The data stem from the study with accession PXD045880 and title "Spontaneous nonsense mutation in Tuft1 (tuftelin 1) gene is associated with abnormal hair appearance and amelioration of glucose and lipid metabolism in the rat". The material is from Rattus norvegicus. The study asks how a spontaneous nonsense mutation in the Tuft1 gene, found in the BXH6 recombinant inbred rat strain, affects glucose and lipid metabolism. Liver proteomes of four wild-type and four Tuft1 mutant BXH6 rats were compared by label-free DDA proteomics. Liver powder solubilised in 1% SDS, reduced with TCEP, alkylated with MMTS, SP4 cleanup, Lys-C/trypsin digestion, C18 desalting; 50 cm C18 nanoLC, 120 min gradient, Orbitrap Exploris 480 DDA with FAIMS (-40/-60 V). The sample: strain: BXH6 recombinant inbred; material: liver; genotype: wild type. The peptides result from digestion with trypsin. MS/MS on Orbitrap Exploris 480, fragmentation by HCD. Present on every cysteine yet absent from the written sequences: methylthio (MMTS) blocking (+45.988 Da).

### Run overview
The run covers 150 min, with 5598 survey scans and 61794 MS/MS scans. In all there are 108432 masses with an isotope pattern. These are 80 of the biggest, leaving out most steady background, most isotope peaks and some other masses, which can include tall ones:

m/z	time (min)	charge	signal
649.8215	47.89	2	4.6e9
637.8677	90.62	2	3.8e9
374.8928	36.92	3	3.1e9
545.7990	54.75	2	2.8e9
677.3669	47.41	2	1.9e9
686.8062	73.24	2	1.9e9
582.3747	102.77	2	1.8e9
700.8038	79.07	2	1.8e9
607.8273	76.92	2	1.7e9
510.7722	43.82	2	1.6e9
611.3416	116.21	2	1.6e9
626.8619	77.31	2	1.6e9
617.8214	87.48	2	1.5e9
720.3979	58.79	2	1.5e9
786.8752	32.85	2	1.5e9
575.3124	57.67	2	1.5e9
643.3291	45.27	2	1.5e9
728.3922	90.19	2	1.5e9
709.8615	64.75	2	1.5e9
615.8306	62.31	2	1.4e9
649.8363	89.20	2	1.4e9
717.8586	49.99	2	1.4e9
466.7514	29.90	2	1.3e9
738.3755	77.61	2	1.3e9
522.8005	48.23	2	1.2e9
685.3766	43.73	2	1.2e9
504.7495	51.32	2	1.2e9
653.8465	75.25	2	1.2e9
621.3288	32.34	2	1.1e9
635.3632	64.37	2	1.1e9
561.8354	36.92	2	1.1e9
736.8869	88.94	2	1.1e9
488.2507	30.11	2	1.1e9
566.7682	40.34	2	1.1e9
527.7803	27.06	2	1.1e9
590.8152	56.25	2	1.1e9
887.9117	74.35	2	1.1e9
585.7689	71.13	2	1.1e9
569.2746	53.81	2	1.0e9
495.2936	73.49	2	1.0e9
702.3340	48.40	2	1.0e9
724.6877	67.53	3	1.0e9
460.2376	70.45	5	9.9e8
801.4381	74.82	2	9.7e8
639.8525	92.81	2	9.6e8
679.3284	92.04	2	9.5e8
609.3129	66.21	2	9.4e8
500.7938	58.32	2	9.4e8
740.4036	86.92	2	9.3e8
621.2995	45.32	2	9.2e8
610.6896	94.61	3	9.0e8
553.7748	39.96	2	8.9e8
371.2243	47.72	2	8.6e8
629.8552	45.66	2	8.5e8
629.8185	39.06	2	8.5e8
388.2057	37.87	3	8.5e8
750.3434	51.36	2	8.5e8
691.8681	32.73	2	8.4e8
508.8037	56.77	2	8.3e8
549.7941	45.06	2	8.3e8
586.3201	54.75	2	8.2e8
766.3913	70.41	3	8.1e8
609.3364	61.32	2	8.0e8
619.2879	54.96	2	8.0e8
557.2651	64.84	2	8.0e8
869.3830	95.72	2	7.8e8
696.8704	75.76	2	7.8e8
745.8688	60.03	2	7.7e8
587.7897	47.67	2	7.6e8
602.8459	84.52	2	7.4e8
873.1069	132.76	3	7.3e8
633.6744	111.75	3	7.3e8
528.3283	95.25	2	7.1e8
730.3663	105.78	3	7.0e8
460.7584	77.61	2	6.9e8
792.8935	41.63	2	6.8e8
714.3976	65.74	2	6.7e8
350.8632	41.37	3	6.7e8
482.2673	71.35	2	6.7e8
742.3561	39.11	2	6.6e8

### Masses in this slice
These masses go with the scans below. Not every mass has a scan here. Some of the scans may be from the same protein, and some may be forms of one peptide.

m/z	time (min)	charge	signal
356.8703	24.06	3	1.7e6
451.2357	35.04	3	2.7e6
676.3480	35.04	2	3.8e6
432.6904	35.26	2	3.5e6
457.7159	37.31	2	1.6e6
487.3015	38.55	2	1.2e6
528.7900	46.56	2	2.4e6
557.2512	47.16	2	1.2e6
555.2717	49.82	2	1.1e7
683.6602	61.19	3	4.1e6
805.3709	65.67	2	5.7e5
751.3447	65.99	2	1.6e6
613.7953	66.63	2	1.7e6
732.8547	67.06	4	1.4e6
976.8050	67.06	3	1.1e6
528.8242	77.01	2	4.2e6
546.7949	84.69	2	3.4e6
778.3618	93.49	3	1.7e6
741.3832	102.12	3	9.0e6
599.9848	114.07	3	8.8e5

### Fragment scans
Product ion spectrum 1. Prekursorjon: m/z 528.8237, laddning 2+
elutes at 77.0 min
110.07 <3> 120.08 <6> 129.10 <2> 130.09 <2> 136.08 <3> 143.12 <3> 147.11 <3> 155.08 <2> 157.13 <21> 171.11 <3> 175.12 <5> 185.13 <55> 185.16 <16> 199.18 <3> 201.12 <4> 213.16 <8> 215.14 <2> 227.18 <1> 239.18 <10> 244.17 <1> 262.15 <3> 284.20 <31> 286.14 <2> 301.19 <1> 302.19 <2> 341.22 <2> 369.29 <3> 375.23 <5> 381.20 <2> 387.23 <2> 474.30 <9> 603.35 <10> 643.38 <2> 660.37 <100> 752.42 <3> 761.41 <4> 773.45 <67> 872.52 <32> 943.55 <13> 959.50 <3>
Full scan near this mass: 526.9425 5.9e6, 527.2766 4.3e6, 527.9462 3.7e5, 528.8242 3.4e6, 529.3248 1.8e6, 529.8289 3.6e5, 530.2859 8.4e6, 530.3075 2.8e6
ID: LAVIGEVLSR
Probability correct: 0.99
Assigned peaks: 143.12 int AV-CO | 157.13 a2 | 171.11 int AV | 175.12 y1 | 185.13 b2 | 185.16 int VI-CO | 201.12 int LS | 213.16 int VI | 262.15 y2 | 284.20 b3 | 286.14 int GEV | 341.22 int AVIG | 375.23 y3 | 387.23 y7++ | 474.30 y4 | 603.35 y5 | 660.37 y6 | 773.45 y7 | 872.52 y8 | 943.55 y9

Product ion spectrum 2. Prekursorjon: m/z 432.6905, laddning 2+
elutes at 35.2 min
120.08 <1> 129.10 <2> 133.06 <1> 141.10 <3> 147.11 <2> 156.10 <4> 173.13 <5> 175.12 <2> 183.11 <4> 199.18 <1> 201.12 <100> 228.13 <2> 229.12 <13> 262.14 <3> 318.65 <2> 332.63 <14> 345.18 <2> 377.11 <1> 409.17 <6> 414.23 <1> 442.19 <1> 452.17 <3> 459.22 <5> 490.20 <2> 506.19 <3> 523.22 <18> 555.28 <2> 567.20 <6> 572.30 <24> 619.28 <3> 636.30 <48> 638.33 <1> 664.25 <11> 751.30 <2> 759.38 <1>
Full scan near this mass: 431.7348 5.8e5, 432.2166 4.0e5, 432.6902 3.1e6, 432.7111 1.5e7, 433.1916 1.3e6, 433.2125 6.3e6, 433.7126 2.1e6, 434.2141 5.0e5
ID: LSPDQCR
Probability correct: 0.99
Assigned peaks: 173.13 a2 | 175.12 y1 | 183.11 b2-H2O | 201.12 b2 | 332.63 y5++ | 452.17 y3 | 567.20 y4 | 664.25 y5

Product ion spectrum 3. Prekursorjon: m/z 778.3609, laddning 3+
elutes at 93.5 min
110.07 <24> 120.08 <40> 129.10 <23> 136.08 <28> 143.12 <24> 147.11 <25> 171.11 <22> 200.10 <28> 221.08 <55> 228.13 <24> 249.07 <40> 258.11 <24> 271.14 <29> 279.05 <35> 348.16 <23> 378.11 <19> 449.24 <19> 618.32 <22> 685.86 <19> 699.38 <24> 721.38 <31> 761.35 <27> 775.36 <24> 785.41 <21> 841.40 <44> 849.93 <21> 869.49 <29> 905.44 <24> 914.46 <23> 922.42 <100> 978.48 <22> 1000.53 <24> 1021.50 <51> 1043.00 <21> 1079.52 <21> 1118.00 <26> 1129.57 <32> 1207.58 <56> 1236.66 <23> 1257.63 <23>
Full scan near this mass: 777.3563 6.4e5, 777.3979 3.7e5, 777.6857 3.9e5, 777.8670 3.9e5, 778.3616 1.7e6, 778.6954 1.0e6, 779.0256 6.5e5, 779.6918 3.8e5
ID: VCEEQEQALQEMGLHLSQSK
Probability correct: 0.99
Assigned peaks: 110.07 H immonium | 129.10 y1-H2O | 143.12 int GL-CO | 147.11 y1 | 171.11 int GL | 200.10 int QA | 221.08 a2 | 249.07 b2 | 258.11 int EQ | 279.05 int CE | 378.11 b3 | 449.24 y4 | 685.86 y12++ | 699.38 y6 | 721.38 y13++ | 785.41 y14++ | 849.93 y15++ | 869.49 y8 | 905.44 y16-NH3++ | 978.48 y17++ | 1000.53 y9 | 1043.00 y18++ | 1129.57 y10 | 1257.63 y11

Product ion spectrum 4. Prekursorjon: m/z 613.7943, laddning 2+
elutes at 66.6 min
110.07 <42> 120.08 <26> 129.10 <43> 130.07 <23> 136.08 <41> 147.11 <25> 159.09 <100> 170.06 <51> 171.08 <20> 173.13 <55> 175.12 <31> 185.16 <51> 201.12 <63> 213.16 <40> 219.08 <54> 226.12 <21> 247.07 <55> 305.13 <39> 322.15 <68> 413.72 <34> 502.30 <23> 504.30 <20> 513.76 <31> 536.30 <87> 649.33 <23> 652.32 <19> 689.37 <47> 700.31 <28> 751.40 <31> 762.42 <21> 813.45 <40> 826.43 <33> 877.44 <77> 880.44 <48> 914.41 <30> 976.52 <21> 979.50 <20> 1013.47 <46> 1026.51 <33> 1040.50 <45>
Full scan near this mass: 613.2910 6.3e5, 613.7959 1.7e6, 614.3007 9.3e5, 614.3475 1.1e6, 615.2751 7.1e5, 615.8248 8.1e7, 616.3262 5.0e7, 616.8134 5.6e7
ID: WYDLM[Oxidation]IQNK
Probability correct: 0.90
Assigned peaks: 129.10 y1-H2O | 136.08 Y immonium | 147.11 y1 | 159.09 W immonium | 322.15 a2 | 502.30 y4 | 649.33 y5 | 762.42 y6 | 813.45 y7-CH4SO | 877.44 y7 | 1040.50 y8

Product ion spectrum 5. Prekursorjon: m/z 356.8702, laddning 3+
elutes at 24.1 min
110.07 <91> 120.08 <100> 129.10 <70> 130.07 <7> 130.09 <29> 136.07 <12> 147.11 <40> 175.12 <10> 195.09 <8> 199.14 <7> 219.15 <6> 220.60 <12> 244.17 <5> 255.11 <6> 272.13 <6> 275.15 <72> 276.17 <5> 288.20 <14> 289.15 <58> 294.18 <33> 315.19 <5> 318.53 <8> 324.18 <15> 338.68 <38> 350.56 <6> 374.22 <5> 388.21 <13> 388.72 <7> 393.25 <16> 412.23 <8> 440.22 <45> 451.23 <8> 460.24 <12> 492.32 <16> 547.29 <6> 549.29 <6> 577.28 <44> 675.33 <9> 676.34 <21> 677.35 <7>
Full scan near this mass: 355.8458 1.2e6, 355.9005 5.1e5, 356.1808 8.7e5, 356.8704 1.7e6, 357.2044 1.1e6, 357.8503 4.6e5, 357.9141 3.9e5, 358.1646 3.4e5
ID: DRPAHVVFK
Probability correct: 0.99
Assigned peaks: 110.07 H immonium | 120.08 F immonium | 129.10 y1-H2O | 130.09 y1-NH3 | 147.11 y1 | 199.14 int VV | 255.11 b2-NH3 | 272.13 b2 | 276.17 y2-H2O | 289.15 b5++ | 294.18 y2 | 315.19 y5++ | 318.53 y8+++ | 338.68 b6++ | 393.25 y3 | 412.23 a4 | 440.22 b4 | 492.32 y4 | 549.29 a5 | 577.28 b5

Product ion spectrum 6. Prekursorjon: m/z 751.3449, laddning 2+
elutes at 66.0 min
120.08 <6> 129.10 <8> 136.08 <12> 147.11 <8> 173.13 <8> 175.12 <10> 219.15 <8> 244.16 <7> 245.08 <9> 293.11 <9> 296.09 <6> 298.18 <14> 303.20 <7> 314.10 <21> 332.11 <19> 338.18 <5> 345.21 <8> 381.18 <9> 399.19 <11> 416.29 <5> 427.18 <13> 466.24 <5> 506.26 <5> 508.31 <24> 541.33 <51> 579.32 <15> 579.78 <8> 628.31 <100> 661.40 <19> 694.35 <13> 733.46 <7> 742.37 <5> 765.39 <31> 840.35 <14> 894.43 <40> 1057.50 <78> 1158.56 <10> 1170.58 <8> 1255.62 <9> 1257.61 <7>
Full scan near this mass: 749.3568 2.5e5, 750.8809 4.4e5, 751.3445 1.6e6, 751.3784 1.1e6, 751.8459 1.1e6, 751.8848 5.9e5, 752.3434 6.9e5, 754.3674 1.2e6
ID: EDSIYEADLQYR
Probability correct: 0.99
Assigned peaks: 136.08 Y immonium | 175.12 y1 | 245.08 b2 | 293.11 int YE | 314.10 b3-H2O | 332.11 b3 | 338.18 y2 | 427.18 b4-H2O | 466.24 y3 | 579.32 y4 | 694.35 y5 | 765.39 y6 | 894.43 y7 | 1057.50 y8 | 1170.58 y9 | 1257.61 y10

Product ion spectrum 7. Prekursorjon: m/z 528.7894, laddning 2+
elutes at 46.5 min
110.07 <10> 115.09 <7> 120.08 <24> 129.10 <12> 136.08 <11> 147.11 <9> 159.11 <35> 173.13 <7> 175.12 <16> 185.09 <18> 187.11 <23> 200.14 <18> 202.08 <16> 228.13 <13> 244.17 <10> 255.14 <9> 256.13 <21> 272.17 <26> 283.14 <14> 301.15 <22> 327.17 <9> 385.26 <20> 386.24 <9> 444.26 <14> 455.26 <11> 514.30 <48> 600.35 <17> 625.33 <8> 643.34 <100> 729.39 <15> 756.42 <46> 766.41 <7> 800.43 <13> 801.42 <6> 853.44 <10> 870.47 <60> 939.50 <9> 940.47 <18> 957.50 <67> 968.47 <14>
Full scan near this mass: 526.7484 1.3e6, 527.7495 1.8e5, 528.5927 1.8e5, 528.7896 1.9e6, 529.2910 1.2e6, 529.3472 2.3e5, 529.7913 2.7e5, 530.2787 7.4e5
ID: VSNLEELPR
Probability correct: 0.99
Assigned peaks: 159.11 a2 | 175.12 y1 | 187.11 b2 | 200.14 int NL-CO | 202.08 int SN | 228.13 int NL | 255.14 y2-NH3 | 272.17 y2 | 283.14 b3-H2O | 301.15 b3 | 385.26 y3 | 514.30 y4 | 625.33 y5-H2O | 643.34 y5 | 756.42 y6 | 853.44 y7-NH3 | 870.47 y7 | 940.47 y8-NH3 | 957.50 y8

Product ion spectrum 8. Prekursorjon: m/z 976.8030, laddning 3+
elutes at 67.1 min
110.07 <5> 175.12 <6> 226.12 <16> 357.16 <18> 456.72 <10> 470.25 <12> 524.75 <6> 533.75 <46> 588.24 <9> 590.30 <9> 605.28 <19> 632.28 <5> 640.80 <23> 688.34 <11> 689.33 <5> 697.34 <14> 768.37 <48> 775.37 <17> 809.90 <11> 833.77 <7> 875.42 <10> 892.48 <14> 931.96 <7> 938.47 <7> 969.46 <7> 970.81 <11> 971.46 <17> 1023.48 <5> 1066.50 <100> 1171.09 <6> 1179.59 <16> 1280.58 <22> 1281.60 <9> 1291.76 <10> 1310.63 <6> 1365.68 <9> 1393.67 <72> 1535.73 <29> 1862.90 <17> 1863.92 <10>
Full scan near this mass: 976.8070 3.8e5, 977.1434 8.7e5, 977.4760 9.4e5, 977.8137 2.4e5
ID: DNSDRPPLQEGALPQMLPGHSGPSGTNR
Probability correct: 0.90
Assigned peaks: 110.07 H immonium | 175.12 y1 | 226.12 int PQ | 357.16 int PQM | 456.72 y9++ | 470.25 int LPQM | 524.75 y11-H2O++ | 533.75 y11++ | 588.24 b5 | 590.30 y12++ | 605.28 b11++ | 632.28 b12-NH3++ | 640.80 b12++ | 688.34 y7 | 697.34 b13++ | 768.37 y15++ | 775.37 y8 | 809.90 b15++ | 875.42 b16++ | 931.96 b17++ | 938.47 y27+++ | 969.46 y10 | 970.81 prec-H2O+++ | 1023.48 b9 | 1066.50 y11 | 1171.09 y23++ | 1179.59 y12 | 1280.58 b12 | 1310.63 y13 | 1365.68 a13 | 1393.67 b13 | 1535.73 y15 | 1862.90 b17

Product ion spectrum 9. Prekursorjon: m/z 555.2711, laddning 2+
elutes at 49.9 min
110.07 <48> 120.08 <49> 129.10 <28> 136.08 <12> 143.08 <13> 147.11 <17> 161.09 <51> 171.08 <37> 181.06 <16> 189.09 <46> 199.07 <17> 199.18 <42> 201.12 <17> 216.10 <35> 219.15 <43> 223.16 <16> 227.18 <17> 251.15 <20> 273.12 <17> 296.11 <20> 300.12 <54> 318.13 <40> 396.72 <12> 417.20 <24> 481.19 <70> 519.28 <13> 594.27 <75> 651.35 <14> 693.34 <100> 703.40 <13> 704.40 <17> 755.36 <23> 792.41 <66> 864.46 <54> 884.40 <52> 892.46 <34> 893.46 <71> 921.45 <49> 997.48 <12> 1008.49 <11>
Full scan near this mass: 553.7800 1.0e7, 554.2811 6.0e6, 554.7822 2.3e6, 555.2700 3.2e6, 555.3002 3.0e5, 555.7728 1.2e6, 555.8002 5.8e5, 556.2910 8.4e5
ID: TSEVVIGQCK
Probability correct: 0.99
Assigned peaks: 129.10 y1-H2O | 147.11 y1 | 161.09 a2 | 171.08 b2-H2O | 189.09 b2 | 296.11 y2 | 300.12 b3-H2O | 318.13 b3 | 417.20 b4 | 481.19 y4 | 594.27 y5 | 693.34 y6 | 792.41 y7 | 921.45 y8 | 1008.49 y9

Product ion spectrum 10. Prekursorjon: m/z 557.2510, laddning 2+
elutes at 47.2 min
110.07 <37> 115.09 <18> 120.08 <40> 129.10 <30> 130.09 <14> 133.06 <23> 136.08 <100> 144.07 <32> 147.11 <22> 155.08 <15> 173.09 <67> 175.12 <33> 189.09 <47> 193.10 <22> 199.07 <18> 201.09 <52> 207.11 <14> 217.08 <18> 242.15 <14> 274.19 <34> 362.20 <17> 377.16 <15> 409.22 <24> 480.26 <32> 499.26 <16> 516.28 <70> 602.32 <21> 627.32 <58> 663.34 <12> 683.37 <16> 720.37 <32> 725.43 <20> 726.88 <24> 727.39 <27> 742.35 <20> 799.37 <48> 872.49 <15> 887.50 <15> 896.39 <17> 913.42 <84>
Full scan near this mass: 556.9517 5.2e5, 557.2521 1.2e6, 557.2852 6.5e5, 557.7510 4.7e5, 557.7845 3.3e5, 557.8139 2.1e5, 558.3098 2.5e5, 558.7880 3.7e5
ID: AENGDFASFR
Probability correct: 0.99
Assigned peaks: 120.08 F immonium | 173.09 a2 | 175.12 y1 | 201.09 b2 | 409.22 y3 | 480.26 y4 | 627.32 y5 | 742.35 y6 | 799.37 y7 | 896.39 y8-NH3 | 913.42 y8

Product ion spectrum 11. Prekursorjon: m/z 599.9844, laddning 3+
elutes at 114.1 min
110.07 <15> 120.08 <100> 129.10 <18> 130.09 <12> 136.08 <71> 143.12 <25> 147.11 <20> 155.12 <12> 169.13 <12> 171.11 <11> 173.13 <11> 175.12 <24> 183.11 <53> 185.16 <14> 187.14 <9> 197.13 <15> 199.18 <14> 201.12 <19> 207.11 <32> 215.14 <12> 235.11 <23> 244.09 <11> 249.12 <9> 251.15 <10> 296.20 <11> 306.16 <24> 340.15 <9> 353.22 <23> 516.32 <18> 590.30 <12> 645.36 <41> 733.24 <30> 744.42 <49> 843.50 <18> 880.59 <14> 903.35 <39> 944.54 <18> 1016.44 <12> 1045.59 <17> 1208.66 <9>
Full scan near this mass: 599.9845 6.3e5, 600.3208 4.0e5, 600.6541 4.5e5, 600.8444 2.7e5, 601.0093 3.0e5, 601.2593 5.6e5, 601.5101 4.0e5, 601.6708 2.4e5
ID: AYAANVYTTVVEELVR
Probability correct: 0.99
Assigned peaks: 136.08 Y immonium | 175.12 y1 | 207.11 a2 | 235.11 b2 | 516.32 y4 | 590.30 b6 | 645.36 y5 | 744.42 y6 | 843.50 y7 | 944.54 y8 | 1045.59 y9 | 1208.66 y10

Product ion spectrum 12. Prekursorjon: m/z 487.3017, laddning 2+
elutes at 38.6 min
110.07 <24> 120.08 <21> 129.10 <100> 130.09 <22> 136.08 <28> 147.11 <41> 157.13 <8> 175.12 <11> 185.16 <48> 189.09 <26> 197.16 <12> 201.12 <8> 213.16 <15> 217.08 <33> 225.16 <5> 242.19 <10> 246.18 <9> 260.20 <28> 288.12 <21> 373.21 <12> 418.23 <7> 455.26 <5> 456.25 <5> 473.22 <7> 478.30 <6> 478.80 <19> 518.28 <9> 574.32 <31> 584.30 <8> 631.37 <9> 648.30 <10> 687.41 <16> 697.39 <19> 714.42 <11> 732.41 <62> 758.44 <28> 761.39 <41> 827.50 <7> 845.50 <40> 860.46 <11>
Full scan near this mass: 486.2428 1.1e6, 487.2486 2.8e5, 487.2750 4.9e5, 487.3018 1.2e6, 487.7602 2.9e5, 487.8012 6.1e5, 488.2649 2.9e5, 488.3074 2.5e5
ID: KLTIEELK
Probability correct: 0.99
Assigned peaks: 129.10 y1-H2O | 130.09 y1-NH3 | 147.11 y1 | 225.16 b2-NH3 | 242.19 b2 | 260.20 y2 | 478.30 prec-H2O++ | 478.80 prec-NH3++ | 518.28 y4 | 631.37 y5 | 697.39 b6-NH3 | 714.42 b6 | 732.41 y6 | 827.50 b7 | 845.50 y7

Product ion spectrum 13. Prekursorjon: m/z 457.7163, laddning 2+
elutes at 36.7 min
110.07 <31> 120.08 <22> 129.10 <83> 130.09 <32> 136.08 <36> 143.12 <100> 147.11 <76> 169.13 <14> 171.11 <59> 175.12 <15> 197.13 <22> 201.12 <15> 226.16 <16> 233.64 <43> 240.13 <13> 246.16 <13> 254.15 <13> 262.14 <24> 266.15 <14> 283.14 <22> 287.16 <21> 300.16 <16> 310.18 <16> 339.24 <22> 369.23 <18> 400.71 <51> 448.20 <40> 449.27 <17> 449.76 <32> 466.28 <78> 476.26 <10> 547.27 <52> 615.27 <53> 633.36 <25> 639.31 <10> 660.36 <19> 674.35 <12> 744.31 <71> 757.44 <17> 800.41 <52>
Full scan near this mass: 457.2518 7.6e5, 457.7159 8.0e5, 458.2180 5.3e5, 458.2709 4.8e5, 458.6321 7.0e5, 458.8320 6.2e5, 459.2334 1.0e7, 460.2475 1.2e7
ID: AVECPPPR
Probability correct: 0.98
Assigned peaks: 143.12 a2 | 171.11 b2 | 175.12 y1 | 233.64 y4++ | 300.16 b3 | 369.23 y3 | 466.28 y4 | 615.27 y5 | 744.31 y6

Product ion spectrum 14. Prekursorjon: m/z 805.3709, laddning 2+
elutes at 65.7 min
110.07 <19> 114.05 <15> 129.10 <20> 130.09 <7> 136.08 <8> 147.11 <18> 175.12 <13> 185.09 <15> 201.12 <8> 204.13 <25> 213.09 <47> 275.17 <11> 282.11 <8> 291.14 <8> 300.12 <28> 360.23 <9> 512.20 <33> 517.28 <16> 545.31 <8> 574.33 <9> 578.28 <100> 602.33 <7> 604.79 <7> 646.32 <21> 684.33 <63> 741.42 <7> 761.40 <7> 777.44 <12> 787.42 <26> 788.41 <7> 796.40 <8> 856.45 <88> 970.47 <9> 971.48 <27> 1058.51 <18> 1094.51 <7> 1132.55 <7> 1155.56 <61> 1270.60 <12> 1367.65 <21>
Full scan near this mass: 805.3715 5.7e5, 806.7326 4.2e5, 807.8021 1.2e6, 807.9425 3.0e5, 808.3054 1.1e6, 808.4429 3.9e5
ID: [Acetyl]-AEPDPSDPLENQAGK
Probability correct: 0.99
Assigned peaks: 114.05 b1 | 129.10 y1-H2O | 130.09 y1-NH3 | 147.11 y1 | 185.09 int PS | 204.13 y2 | 213.09 int PD | 275.17 y3 | 282.11 int DPS-H2O | 300.12 int DPS | 512.20 int PDPSD | 517.28 y5 | 578.28 y11++ | 646.32 y6 | 684.33 y13++ | 856.45 y8 | 971.48 y9 | 1058.51 y10 | 1155.56 y11 | 1270.60 y12 | 1367.65 y13

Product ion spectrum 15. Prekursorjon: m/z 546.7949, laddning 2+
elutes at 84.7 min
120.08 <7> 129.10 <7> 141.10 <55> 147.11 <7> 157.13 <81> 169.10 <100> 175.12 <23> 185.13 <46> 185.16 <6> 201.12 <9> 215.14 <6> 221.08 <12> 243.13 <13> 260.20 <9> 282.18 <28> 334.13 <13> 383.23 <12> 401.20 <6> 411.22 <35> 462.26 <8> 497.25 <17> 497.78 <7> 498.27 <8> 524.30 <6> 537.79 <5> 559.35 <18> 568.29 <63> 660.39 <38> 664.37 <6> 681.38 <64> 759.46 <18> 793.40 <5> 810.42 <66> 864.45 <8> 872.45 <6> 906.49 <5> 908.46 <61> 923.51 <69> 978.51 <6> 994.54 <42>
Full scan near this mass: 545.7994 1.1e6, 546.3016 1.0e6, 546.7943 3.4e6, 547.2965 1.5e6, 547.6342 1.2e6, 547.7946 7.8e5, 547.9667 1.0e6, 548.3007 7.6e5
ID: ALCVTGLELK
Probability correct: 0.99
Assigned peaks: 129.10 y1-H2O | 147.11 y1 | 157.13 a2 | 185.13 b2 | 260.20 y2 | 334.13 b3 | 401.20 int TGLE | 537.79 prec-H2O++ | 559.35 y5 | 660.39 y6 | 759.46 y7 | 908.46 y8

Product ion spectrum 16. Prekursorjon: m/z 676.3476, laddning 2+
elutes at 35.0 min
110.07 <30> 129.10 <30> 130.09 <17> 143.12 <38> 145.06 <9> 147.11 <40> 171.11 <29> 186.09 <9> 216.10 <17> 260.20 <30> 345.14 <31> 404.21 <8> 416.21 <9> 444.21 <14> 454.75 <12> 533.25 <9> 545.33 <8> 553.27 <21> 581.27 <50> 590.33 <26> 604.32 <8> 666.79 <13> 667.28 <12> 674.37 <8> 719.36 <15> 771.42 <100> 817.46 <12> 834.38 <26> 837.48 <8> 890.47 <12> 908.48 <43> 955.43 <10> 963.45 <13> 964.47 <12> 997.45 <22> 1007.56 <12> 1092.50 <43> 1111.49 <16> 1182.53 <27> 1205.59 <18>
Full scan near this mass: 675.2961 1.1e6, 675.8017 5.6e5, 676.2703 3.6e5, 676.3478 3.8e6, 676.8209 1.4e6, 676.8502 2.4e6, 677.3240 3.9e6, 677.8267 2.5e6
ID: SGAEVHPEGVELK
Probability correct: 0.99
Assigned peaks: 110.07 H immonium | 129.10 y1-H2O | 130.09 y1-NH3 | 145.06 b2 | 147.11 y1 | 216.10 b3 | 260.20 y2 | 345.14 b4 | 416.21 a5 | 444.21 b5 | 454.75 y8++ | 545.33 y5 | 553.27 a6 | 581.27 b6 | 604.32 y11++ | 674.37 y6 | 771.42 y7 | 890.47 y8-H2O | 908.48 y8 | 963.45 b10 | 1092.50 b11 | 1205.59 b12
Probably mixed in: AVANYDSVEAGEK (2+), giving 171.11 b2 | 404.21 y4 | 719.36 y7 | 834.38 y8 | 997.45 y9 | 1111.49 y10 | 1182.53 y11

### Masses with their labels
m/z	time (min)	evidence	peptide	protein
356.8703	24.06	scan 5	DRPAHVVFK	Ibtk
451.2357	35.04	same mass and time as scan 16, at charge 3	SGAEVHPEGVELK	Preb
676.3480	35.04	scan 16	SGAEVHPEGVELK	Preb
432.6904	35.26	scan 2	LSPDQCR	Apeh
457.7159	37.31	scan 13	AVECPPPR	Kars1
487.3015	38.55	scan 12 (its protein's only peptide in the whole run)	KLTIEELK	Slc22a8 (rests on one peptide)
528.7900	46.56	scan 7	VSNLEELPR	Aifm2
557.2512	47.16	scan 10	AENGDFASFR	Hrg
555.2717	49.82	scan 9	TSEVVIGQCK	Hrg
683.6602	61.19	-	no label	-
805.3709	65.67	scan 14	[Acetyl]-AEPDPSDPLENQAGK	Sirt2
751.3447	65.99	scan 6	EDSIYEADLQYR	Itga1
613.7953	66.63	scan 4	WYDLM[Oxidation]IQNK	Aldh5a1
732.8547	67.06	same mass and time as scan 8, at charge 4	DNSDRPPLQEGALPQMLPGHSGPSGTNR	Hrg
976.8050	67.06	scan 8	DNSDRPPLQEGALPQMLPGHSGPSGTNR	Hrg
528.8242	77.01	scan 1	LAVIGEVLSR	Mfn1
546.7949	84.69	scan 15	ALCVTGLELK	Alg8
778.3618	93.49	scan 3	VCEEQEQALQEMGLHLSQSK	Rufy1
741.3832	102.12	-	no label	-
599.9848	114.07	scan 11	AYAANVYTTVVEELVR	Man2b2

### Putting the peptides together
- Scans 8, 9 and 10: 3 peptides of Histidine-rich glycoprotein (Hrg, Q99PS8). These scans cover residues 95-104, 165-174 and 296-323 of its 525 residues.